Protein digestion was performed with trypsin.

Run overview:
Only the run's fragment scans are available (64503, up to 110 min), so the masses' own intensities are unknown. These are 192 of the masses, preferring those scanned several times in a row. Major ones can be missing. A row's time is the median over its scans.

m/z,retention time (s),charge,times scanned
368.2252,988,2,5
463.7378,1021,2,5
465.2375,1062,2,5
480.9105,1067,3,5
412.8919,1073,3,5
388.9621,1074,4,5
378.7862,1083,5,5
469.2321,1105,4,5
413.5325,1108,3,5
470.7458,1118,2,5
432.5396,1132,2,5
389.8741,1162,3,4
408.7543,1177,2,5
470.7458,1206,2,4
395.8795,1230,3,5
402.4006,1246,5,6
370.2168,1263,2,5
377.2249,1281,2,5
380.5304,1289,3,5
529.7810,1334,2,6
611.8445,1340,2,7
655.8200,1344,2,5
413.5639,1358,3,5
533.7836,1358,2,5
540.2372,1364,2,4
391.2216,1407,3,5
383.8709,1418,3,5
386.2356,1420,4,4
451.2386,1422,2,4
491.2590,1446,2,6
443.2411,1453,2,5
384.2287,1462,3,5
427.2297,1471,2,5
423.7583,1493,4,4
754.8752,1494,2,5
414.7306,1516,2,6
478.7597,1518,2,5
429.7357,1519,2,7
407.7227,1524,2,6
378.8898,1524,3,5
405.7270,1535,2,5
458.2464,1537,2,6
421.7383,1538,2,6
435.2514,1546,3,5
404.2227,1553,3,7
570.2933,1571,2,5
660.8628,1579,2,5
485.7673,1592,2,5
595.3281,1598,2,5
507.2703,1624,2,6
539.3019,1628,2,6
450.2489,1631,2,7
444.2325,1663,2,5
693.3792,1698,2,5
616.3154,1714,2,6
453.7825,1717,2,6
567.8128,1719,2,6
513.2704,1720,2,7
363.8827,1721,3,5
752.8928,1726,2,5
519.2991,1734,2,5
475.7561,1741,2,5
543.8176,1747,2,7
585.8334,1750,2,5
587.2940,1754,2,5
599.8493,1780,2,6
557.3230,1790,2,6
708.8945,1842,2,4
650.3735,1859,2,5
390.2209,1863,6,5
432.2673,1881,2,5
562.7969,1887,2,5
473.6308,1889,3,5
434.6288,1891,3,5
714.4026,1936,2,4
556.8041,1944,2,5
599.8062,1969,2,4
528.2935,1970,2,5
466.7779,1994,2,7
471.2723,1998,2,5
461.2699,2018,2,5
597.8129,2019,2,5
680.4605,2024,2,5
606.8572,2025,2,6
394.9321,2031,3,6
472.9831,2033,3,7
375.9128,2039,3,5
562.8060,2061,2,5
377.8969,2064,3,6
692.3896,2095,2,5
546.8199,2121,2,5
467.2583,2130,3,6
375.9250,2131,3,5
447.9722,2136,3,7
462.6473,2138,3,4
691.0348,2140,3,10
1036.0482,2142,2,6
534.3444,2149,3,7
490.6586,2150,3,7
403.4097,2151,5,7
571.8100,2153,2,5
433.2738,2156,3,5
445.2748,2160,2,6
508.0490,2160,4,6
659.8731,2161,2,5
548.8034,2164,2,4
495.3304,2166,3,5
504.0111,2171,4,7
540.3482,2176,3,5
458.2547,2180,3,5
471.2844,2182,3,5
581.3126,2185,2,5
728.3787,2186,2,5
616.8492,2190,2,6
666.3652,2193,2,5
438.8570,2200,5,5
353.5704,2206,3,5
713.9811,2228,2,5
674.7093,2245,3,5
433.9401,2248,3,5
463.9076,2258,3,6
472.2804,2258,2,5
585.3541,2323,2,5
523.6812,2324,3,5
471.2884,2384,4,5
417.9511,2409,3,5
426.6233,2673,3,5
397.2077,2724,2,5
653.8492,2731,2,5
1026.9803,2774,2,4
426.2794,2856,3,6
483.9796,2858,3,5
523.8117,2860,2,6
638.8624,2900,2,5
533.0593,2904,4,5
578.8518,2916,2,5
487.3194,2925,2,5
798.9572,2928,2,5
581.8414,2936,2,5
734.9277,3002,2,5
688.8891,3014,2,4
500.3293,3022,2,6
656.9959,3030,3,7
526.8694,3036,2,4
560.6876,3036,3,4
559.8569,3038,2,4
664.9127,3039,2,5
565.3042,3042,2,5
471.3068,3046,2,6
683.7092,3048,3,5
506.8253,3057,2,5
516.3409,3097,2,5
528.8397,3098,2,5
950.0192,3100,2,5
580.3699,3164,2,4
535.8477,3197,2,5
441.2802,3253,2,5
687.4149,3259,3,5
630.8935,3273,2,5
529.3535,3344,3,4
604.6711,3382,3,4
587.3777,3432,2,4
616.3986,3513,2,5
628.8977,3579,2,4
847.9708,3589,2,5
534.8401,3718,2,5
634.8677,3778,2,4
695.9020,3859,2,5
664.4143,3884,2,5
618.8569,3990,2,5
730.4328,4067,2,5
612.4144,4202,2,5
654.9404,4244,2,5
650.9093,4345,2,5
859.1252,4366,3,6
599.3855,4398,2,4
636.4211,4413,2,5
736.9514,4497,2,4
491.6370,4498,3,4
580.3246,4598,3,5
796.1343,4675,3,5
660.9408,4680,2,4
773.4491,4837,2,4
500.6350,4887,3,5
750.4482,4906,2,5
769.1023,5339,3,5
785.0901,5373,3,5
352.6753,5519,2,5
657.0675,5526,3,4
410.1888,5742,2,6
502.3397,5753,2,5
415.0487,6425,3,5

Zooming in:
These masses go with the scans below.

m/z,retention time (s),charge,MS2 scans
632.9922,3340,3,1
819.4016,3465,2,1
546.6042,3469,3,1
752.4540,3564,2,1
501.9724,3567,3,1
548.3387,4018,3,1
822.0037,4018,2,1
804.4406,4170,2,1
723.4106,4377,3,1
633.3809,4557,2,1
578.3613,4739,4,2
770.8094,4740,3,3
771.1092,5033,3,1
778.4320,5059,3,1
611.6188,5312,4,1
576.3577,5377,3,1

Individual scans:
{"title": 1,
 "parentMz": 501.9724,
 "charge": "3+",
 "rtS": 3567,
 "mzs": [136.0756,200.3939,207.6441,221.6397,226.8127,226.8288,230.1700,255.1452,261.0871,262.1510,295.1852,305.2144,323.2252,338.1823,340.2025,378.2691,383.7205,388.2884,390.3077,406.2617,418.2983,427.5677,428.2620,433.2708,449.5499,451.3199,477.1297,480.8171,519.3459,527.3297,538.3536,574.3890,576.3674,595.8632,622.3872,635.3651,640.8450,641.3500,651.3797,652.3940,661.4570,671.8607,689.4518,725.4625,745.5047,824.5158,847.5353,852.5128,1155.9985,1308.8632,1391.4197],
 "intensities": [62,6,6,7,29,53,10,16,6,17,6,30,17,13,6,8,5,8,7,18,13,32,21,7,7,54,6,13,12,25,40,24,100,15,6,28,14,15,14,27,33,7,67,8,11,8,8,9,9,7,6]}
ID: (tmtpro)-TIGLYNSK(tmtpro), 99%
Annotation:
* 136.0756 = Y immonium
* 305.2144 = intact tag
* 378.2691 = a1+
* 406.2617 = b1+
* 451.3199 = y1+
* 519.3459 = b2+
* 538.3536 = y2+
* 576.3674 = b3+
* 635.3651 = y3-NH3+
* 652.3940 = y3+
* 661.4570 = a4+
* 689.4518 = b4+
* 824.5158 = a5+
* 852.5128 = b5+

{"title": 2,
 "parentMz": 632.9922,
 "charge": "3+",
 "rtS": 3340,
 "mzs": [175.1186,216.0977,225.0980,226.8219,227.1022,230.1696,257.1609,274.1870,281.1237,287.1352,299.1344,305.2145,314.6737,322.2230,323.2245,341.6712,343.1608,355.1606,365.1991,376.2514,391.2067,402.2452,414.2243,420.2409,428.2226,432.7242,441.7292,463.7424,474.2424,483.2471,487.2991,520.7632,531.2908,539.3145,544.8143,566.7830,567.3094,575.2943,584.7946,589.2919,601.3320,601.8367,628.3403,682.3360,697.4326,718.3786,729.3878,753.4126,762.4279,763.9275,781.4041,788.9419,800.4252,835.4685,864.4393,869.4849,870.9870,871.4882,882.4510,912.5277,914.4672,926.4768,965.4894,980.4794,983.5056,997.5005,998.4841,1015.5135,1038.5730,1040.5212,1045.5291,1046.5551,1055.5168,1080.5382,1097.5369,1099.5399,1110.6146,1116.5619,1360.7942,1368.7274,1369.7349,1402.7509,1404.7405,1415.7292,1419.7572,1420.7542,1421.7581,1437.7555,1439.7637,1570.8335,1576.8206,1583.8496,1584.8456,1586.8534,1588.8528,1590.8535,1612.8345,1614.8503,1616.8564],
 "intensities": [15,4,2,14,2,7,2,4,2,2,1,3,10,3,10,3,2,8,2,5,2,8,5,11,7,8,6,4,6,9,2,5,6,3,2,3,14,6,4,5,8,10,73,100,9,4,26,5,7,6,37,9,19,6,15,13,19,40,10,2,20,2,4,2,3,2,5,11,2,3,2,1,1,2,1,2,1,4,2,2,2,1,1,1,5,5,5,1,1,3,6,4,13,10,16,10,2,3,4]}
ID: (tmtpro)-DFDVTTNATPEQVR, 99%
Annotation:
* 175.1186 = y1+
* 216.0977 = TN internal
* 227.1022 = PE internal
* 257.1609 = y2-NH3+
* 274.1870 = y2+
* 287.1352 = TNA internal
* 305.2145 = intact tag
* 314.6737 = y5++
* 355.1606 = PEQ internal
* 365.1991 = y6++
* 402.2452 = y3+
* 420.2409 = b1+
* 531.2908 = y4+
* 539.3145 = a2+
* 567.3094 = b2+
* 628.3403 = y5+
* 682.3360 = b3+
* 729.3878 = y6+
* 753.4126 = a4+
* 781.4041 = b4+
* 800.4252 = y7+
* 864.4393 = b5-H2O+
* 882.4510 = b5+
* 914.4672 = y8+
* 965.4894 = b6-H2O+
* 983.5056 = b6+
* 997.5005 = y9-H2O+
* 998.4841 = y9-NH3+
* 1015.5135 = y9+
* 1097.5369 = b7+
* 1099.5399 = y10-NH3+
* 1116.5619 = y10+

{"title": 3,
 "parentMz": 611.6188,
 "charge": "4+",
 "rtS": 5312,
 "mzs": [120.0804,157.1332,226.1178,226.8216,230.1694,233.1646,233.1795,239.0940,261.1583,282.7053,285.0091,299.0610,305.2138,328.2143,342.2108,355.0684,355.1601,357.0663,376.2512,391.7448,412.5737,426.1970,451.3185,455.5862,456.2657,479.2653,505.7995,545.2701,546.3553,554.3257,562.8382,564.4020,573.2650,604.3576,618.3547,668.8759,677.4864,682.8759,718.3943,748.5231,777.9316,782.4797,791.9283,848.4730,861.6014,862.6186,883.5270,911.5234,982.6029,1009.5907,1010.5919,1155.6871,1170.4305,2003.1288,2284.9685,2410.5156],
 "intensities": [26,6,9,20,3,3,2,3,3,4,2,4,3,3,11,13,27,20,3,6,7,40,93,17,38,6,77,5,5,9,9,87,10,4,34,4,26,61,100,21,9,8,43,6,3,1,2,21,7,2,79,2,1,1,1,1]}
ID: (tmtpro)-AIGHVEVPQEAFLAILK(tmtpro), 99%
Annotation:
* 120.0804 = F immonium
* 226.1178 = PQ internal
* 233.1646 = FL-CO internal
* 261.1583 = FL internal
* 282.7053 = y2++
* 305.2138 = intact tag
* 342.2108 = b4++
* 355.1601 = PQE internal
* 376.2512 = b1+
* 391.7448 = b5++
* 426.1970 = PQEA internal
* 451.3185 = y1+
* 456.2657 = b6++
* 505.7995 = b7++
* 546.3553 = b3+
* 554.3257 = b8++
* 564.4020 = y2+
* 573.2650 = PQEAF internal
* 618.3547 = b9++
* 677.4864 = y3+
* 682.8759 = b10++
* 718.3943 = b11++
* 748.5231 = y4+
* 782.4797 = b5+
* 791.9283 = b12++
* 848.4730 = b13++
* 861.6014 = y5+
* 883.5270 = a6+
* 911.5234 = b6+
* 982.6029 = a7+
* 1010.5919 = b7+

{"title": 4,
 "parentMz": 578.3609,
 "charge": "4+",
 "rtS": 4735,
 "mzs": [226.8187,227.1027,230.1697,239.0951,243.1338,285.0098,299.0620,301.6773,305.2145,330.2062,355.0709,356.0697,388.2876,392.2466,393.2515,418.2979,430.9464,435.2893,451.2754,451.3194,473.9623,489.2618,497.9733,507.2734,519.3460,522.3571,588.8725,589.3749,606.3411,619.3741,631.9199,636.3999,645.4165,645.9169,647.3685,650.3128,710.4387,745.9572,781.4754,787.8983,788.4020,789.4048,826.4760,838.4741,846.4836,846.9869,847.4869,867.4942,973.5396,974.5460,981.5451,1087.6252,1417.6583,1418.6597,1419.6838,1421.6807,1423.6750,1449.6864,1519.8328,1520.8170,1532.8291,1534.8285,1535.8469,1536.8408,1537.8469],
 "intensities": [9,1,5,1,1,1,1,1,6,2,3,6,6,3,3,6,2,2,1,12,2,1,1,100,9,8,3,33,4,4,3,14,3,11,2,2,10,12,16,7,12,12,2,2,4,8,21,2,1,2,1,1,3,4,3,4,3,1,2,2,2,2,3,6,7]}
ID: (tmtpro)-ITPEK(tmtpro)LEAAINAK(tmtpro), 99%
Annotation:
* 305.2145 = intact tag
* 418.2979 = b1+
* 451.3194 = y1+
* 519.3460 = b2+
* 522.3571 = y2+
* 589.3749 = b5++
* 619.3741 = y3-NH3+
* 636.3999 = y3+
* 645.9169 = b6++
* 710.4387 = b7++
* 745.9572 = b8++
* 781.4754 = b9++

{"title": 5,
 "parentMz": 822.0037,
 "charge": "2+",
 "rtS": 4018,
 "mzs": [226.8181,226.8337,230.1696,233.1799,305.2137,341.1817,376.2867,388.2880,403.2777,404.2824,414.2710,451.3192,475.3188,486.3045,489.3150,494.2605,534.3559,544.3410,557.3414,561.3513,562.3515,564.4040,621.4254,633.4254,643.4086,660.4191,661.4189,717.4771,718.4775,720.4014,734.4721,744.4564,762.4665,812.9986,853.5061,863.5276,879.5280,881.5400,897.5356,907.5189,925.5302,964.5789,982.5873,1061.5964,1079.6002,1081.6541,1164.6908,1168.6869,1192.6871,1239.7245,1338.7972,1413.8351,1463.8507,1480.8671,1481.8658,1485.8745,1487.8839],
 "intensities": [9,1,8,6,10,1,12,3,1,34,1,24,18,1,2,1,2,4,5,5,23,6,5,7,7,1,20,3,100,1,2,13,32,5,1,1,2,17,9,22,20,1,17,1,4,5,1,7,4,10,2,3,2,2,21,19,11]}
ID: (tmtpro)-VASVTYPGLK(tmtpro), 99%
Annotation:
* 305.2137 = intact tag
* 376.2867 = a1+
* 404.2824 = b1+
* 451.3192 = y1+
* 475.3188 = b2+
* 534.3559 = a3+
* 544.3410 = b3-H2O+
* 562.3515 = b3+
* 564.4040 = y2+
* 621.4254 = y3+
* 633.4254 = a4+
* 643.4086 = b4-H2O+
* 661.4189 = b4+
* 718.4775 = y4+
* 734.4721 = a5+
* 744.4564 = b5-H2O+
* 762.4665 = b5+
* 812.9986 = precursor-H2O++
* 881.5400 = y5+
* 897.5356 = a6+
* 907.5189 = b6-H2O+
* 925.5302 = b6+
* 964.5789 = y6-H2O+
* 982.5873 = y6+
* 1061.5964 = b8-H2O+
* 1079.6002 = b8+
* 1081.6541 = y7+
* 1164.6908 = a9+
* 1168.6869 = y8+
* 1192.6871 = b9+
* 1239.7245 = y9+

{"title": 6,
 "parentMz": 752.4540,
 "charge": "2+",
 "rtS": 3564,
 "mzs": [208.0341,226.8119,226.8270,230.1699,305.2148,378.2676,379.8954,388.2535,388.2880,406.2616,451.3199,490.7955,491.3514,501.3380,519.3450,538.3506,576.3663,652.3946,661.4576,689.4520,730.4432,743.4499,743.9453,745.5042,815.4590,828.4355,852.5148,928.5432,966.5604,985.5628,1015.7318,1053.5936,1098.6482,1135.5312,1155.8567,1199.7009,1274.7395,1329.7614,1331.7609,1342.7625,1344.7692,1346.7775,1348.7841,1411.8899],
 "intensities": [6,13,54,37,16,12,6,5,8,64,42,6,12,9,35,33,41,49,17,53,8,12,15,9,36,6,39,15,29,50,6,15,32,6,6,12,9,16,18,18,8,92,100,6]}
Same neutral mass as scan 1, at another charge and at about the same time. Shared peaks include scan 1's b1+, b2+, b3+, b4+, b5+, y1+, y2+ and y3+.
ID: (tmtpro)-TIGLYNSK(tmtpro), 99%
Annotation:
* 305.2148 = intact tag
* 378.2676 = a1+
* 406.2616 = b1+
* 451.3199 = y1+
* 491.3514 = a2+
* 501.3380 = b2-H2O+
* 519.3450 = b2+
* 538.3506 = y2+
* 576.3663 = b3+
* 652.3946 = y3+
* 661.4576 = a4+
* 689.4520 = b4+
* 743.4499 = precursor-H2O++
* 743.9453 = precursor-NH3++
* 815.4590 = y4+
* 852.5148 = b5+
* 928.5432 = y5+
* 966.5604 = b6+
* 985.5628 = y6+
* 1053.5936 = b7+
* 1098.6482 = y7+

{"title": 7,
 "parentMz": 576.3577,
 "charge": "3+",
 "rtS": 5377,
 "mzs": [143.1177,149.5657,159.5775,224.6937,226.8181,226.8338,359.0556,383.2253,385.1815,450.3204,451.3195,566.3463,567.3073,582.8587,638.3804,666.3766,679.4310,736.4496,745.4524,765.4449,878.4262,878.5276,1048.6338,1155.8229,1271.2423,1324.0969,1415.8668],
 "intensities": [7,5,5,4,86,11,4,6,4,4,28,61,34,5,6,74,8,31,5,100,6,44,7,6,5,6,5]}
ID: (tmtpro)-FDVVLLGIDK(tmtpro), 99%
Annotation:
* 451.3195 = y1+
* 566.3463 = y2+
* 567.3073 = b2+
* 638.3804 = a3+
* 666.3766 = b3+
* 679.4310 = y3+
* 736.4496 = y4+
* 765.4449 = b4+
* 878.5276 = b5+
* 1048.6338 = b7+

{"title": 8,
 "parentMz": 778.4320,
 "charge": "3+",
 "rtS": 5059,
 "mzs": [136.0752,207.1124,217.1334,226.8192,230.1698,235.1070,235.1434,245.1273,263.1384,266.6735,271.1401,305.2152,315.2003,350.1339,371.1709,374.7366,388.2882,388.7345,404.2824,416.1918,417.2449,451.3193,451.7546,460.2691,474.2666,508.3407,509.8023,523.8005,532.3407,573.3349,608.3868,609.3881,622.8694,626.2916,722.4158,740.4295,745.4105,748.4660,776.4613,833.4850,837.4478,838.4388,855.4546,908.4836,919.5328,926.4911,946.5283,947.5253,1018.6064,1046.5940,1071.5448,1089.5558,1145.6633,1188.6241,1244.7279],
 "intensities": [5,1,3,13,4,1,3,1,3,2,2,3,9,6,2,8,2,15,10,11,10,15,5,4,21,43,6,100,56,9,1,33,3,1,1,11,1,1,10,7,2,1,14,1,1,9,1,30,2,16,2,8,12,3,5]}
ID: (tmtpro)-VQPFGNVVVYADMTGK(tmtpro), 99%
Annotation:
* 136.0752 = Y immonium
* 207.1124 = YA-CO internal
* 217.1334 = PF-CO internal
* 235.1070 = YA internal
* 235.1434 = VY-CO internal
* 245.1273 = PF internal
* 263.1384 = VY internal
* 271.1401 = GNV internal
* 305.2152 = intact tag
* 350.1339 = YAD internal
* 404.2824 = b1+
* 416.1918 = PFGN internal
* 451.3193 = y1+
* 508.3407 = y2+
* 532.3407 = b2+
* 609.3881 = y3+
* 722.4158 = y4-H2O+
* 740.4295 = y4+
* 748.4660 = a4+
* 776.4613 = b4+
* 833.4850 = b5+
* 837.4478 = y5-H2O+
* 855.4546 = y5+
* 908.4836 = y6-H2O+
* 919.5328 = a6+
* 926.4911 = y6+
* 947.5253 = b6+
* 1046.5940 = b7+
* 1071.5448 = y7-H2O+
* 1089.5558 = y7+
* 1145.6633 = b8+
* 1188.6241 = y8+
* 1244.7279 = b9+

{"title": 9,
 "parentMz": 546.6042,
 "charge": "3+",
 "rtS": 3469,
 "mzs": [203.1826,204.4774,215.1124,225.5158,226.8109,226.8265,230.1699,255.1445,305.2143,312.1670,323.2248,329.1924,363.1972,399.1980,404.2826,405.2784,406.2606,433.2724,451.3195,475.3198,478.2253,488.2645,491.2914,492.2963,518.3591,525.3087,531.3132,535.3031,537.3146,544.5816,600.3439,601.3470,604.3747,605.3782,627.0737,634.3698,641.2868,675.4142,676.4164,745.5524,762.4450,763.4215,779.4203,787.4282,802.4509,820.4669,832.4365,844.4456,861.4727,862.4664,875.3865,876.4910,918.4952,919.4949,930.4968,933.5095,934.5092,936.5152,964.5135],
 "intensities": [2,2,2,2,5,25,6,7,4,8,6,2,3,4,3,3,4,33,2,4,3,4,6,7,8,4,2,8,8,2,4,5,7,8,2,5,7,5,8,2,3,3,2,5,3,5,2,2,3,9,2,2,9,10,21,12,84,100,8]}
ID: (tmtpro)-TEVESFYDSTR, 90%
Annotation:
* 305.2143 = intact tag
* 363.1972 = y3+
* 406.2606 = b1+
* 478.2253 = y4+
* 535.3031 = b2+
* 634.3698 = b3+
* 641.2868 = y5+
* 832.4365 = b5-H2O+
* 875.3865 = y7+
Probable second peptide in the scan: (tmtpro)-WLASGPR, 2+, precursor 545.82. Ions: y3+ 329.1924, y6+ 600.3439, b2+ 604.3747, b3+ 675.4142, b4+ 762.4450

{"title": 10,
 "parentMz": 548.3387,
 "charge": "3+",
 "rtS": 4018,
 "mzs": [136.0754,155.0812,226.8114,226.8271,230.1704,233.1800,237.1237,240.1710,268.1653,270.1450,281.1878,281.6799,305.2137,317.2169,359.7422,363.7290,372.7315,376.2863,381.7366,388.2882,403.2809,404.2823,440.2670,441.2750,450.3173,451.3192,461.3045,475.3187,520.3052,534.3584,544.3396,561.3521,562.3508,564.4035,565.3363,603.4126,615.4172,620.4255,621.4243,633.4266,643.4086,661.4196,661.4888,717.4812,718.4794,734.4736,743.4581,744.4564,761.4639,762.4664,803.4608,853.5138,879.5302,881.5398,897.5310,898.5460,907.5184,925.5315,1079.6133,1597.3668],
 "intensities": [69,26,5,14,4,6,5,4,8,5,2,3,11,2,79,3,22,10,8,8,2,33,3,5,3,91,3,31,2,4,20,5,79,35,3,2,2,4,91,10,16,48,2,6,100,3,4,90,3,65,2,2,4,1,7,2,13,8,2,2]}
The same neutral mass as scan 5, in a different charge state and at about the same time. The peaks in common include that scan's b5+, b6+, b8+, y1+, y2+, y3+, y4+ and y5+.
ID: (tmtpro)-VASVTYPGLK(tmtpro), 99%
Annotation:
* 136.0754 = Y immonium
* 155.0812 = PG internal
* 268.1653 = PGL internal
* 305.2137 = intact tag
* 359.7422 = y4++
* 376.2863 = a1+
* 404.2823 = b1+
* 441.2750 = y5++
* 451.3192 = y1+
* 475.3187 = b2+
* 534.3584 = a3+
* 544.3396 = b3-H2O+
* 562.3508 = b3+
* 564.4035 = y2+
* 603.4126 = y3-H2O+
* 621.4243 = y3+
* 633.4266 = a4+
* 643.4086 = b4-H2O+
* 661.4196 = b4+
* 718.4794 = y4+
* 734.4736 = a5+
* 744.4564 = b5-H2O+
* 762.4664 = b5+
* 881.5398 = y5+
* 897.5310 = a6+
* 907.5184 = b6-H2O+
* 925.5315 = b6+
* 1079.6133 = b8+

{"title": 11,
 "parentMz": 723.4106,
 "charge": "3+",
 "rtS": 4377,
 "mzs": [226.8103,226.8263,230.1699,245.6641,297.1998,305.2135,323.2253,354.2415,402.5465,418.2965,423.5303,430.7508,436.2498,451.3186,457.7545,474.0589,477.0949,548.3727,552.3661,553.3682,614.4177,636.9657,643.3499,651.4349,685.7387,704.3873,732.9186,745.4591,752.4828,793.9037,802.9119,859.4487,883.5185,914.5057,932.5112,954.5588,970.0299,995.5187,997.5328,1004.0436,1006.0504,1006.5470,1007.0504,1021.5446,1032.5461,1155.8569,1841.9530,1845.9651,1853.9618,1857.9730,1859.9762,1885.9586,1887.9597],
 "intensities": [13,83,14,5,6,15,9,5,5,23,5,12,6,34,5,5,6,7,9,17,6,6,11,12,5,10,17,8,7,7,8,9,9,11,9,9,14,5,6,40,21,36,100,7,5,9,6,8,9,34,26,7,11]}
ID: (tmtpro)-GNLDRAPWAMTSLK(tmtpro), 99%
Annotation:
* 305.2135 = intact tag
* 430.7508 = b5++
* 451.3186 = y1+
* 457.7545 = b6-NH3++
* 643.3499 = b9++
* 651.4349 = y3+
* 704.3873 = b4+
* 732.9186 = y10++
* 752.4828 = y4+
* 793.9037 = b12-H2O++
* 802.9119 = b12++
* 859.4487 = b13++
* 883.5185 = y5+
* 914.5057 = b6-NH3+
* 954.5588 = y6+

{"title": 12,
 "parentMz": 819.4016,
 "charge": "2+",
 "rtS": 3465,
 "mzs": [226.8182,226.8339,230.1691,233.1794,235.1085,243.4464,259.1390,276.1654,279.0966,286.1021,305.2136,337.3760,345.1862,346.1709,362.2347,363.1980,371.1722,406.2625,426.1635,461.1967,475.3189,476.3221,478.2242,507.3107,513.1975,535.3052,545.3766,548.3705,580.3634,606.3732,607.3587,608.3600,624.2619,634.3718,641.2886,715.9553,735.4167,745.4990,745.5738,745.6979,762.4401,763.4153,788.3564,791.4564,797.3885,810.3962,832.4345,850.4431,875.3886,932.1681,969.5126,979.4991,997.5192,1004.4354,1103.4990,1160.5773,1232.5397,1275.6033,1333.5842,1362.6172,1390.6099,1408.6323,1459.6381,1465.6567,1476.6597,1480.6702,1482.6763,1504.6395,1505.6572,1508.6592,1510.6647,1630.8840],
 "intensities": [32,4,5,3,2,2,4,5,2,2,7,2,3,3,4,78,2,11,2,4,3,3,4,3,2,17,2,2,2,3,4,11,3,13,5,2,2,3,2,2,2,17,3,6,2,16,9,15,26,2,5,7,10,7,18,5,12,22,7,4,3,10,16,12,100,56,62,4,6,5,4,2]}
The same neutral mass as scan 9, in a different charge state and at about the same time. Recurring here: scan 9's b1+, b2+, b3+, y3+, y4+, y5+ and y7+.
ID: (tmtpro)-TEVESFYDSTR, 99%
Annotation:
* 235.1085 = SF internal
* 259.1390 = y2-NH3+
* 276.1654 = y2+
* 279.0966 = YD internal
* 305.2136 = intact tag
* 345.1862 = y3-H2O+
* 346.1709 = y3-NH3+
* 363.1980 = y3+
* 406.2625 = b1+
* 426.1635 = FYD internal
* 461.1967 = y4-NH3+
* 478.2242 = y4+
* 507.3107 = a2+
* 513.1975 = SFYD internal
* 535.3052 = b2+
* 606.3732 = a3+
* 624.2619 = y5-NH3+
* 634.3718 = b3+
* 641.2886 = y5+
* 735.4167 = a4+
* 763.4153 = b4+
* 788.3564 = y6+
* 810.3962 = precursor-H2O++
* 832.4345 = b5-H2O+
* 850.4431 = b5+
* 875.3886 = y7+
* 979.4991 = b6-H2O+
* 997.5192 = b6+
* 1004.4354 = y8+
* 1103.4990 = y9+
* 1160.5773 = b7+
* 1232.5397 = y10+
* 1275.6033 = b8+

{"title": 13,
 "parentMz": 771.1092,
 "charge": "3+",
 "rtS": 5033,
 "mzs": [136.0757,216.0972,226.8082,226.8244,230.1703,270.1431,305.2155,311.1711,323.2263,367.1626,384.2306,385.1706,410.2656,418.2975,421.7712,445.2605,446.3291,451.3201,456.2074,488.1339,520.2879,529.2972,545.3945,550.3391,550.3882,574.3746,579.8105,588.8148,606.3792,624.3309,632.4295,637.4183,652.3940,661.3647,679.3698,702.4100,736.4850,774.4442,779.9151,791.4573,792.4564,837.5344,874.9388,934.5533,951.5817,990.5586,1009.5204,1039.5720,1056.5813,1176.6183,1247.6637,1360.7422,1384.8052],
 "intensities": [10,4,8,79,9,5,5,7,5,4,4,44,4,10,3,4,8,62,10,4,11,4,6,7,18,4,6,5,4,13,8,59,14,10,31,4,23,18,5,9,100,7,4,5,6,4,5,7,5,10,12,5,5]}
ID: (tmtpro)-SWTLPTADALNTVSVK(tmtpro), 99%
Annotation:
* 216.0972 = NT internal
* 270.1431 = PTA internal
* 305.2155 = intact tag
* 385.1706 = PTAD internal
* 410.2656 = y5-H2O++
* 451.3201 = y1+
* 456.2074 = PTADA internal
* 550.3882 = y2+
* 637.4183 = y3+
* 661.3647 = b3-H2O+
* 679.3698 = b3+
* 736.4850 = y4+
* 774.4442 = b4-H2O+
* 792.4564 = b4+
* 837.5344 = y5+
* 934.5533 = y6-NH3+
* 951.5817 = y6+
* 990.5586 = b6+
* 1176.6183 = b8+
* 1247.6637 = b9+
* 1360.7422 = b10+

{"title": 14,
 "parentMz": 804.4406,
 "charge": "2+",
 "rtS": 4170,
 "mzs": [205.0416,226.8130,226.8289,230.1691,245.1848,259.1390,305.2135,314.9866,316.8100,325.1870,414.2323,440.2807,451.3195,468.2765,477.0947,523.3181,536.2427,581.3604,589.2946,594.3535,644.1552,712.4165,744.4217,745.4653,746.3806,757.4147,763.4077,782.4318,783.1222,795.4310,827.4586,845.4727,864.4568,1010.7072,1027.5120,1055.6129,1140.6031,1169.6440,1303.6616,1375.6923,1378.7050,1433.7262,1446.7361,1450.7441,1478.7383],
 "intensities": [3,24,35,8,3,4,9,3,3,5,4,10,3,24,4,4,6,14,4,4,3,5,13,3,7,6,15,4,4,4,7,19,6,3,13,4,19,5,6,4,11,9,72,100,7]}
ID: (tmtpro)-YLYTPINYTR, 99%
Annotation:
* 259.1390 = y2-NH3+
* 305.2135 = intact tag
* 325.1870 = PIN internal
* 440.2807 = a1+
* 468.2765 = b1+
* 536.2427 = y4-NH3+
* 581.3604 = b2+
* 589.2946 = PINYT internal
* 744.4217 = b3+
* 746.3806 = y6-NH3+
* 763.4077 = y6+
* 795.4310 = precursor-H2O++
* 827.4586 = b4-H2O+
* 845.4727 = b4+
* 864.4568 = y7+
* 1027.5120 = y8+
* 1055.6129 = b6+
* 1140.6031 = y9+
* 1169.6440 = b7+

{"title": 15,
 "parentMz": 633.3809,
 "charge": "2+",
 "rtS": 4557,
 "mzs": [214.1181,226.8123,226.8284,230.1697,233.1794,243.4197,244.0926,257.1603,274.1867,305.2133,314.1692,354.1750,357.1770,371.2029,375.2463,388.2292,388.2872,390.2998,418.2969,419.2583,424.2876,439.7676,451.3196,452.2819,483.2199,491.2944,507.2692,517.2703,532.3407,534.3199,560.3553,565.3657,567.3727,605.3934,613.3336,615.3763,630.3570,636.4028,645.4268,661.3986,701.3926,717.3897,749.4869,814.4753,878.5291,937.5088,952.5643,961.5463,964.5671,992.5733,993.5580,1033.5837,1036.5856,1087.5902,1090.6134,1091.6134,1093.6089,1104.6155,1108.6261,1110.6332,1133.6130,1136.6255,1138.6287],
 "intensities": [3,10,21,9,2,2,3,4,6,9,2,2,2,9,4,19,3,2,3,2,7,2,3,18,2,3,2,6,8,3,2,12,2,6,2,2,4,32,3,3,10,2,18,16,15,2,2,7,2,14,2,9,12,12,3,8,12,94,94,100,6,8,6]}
ID: (tmtpro)-FLALENVR, 99%
Annotation:
* 257.1603 = y2-NH3+
* 274.1867 = y2+
* 305.2133 = intact tag
* 314.1692 = ALE internal
* 357.1770 = LEN internal
* 371.2029 = y3-NH3+
* 388.2292 = y3+
* 424.2876 = a1+
* 452.2819 = b1+
* 517.2703 = y4+
* 565.3657 = b2+
* 613.3336 = y5-NH3+
* 630.3570 = y5+
* 636.4028 = b3+
* 701.3926 = y6+
* 749.4869 = b4+
* 814.4753 = y7+
* 878.5291 = b5+
* 992.5733 = b6+

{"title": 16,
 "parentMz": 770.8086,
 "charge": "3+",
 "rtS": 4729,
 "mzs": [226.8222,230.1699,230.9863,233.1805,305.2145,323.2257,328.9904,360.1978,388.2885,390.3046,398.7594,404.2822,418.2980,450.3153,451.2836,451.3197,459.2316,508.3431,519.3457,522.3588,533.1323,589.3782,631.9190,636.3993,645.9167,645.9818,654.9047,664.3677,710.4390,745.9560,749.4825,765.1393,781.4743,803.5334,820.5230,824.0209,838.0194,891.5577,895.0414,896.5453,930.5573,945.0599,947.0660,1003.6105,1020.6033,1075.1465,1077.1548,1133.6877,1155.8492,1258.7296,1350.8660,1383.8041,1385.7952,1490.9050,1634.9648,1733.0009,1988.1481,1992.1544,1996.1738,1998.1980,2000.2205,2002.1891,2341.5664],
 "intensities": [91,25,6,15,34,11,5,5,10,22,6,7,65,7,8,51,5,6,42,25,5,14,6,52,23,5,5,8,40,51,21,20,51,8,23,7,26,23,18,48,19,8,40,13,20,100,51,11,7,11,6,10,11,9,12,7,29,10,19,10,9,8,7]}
The same neutral mass as scan 4, at another charge and at about the same time. The peaks in common include scan 4's b5++, b6++, b7++, b8++, b9++, y1+, y2+ and y3+.
ID: (tmtpro)-ITPEK(tmtpro)LEAAINAK(tmtpro), 99%
Annotation:
* 305.2145 = intact tag
* 390.3046 = a1+
* 418.2980 = b1+
* 451.3197 = y1+
* 519.3457 = b2+
* 522.3588 = y2+
* 589.3782 = b5++
* 636.3993 = y3+
* 645.9167 = b6++
* 710.4390 = b7++
* 745.9560 = b8++
* 749.4825 = y4+
* 765.1393 = precursor-NH3+++
* 781.4743 = b9++
* 820.5230 = y5+
* 838.0194 = b10++
* 891.5577 = y6+
* 895.0414 = b11++
* 896.5453 = y11++
* 930.5573 = b12++
* 947.0660 = y12++
* 1020.6033 = y7+
* 1133.6877 = y8+
* 1490.9050 = b8+

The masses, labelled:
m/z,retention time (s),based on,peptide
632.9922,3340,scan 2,(tmtpro)-DFDVTTNATPEQVR
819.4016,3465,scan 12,(tmtpro)-TEVESFYDSTR
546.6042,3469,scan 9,(tmtpro)-TEVESFYDSTR
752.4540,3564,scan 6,(tmtpro)-TIGLYNSK(tmtpro)
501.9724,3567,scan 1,(tmtpro)-TIGLYNSK(tmtpro)
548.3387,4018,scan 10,(tmtpro)-VASVTYPGLK(tmtpro)
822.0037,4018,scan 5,(tmtpro)-VASVTYPGLK(tmtpro)
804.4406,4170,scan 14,(tmtpro)-YLYTPINYTR
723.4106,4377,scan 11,(tmtpro)-GNLDRAPWAMTSLK(tmtpro)
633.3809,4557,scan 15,(tmtpro)-FLALENVR
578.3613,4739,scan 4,(tmtpro)-ITPEK(tmtpro)LEAAINAK(tmtpro)
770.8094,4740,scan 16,(tmtpro)-ITPEK(tmtpro)LEAAINAK(tmtpro)
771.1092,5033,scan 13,(tmtpro)-SWTLPTADALNTVSVK(tmtpro)
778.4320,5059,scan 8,(tmtpro)-VQPFGNVVVYADMTGK(tmtpro)
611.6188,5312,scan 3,(tmtpro)-AIGHVEVPQEAFLAILK(tmtpro)
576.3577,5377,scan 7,(tmtpro)-FDVVLLGIDK(tmtpro)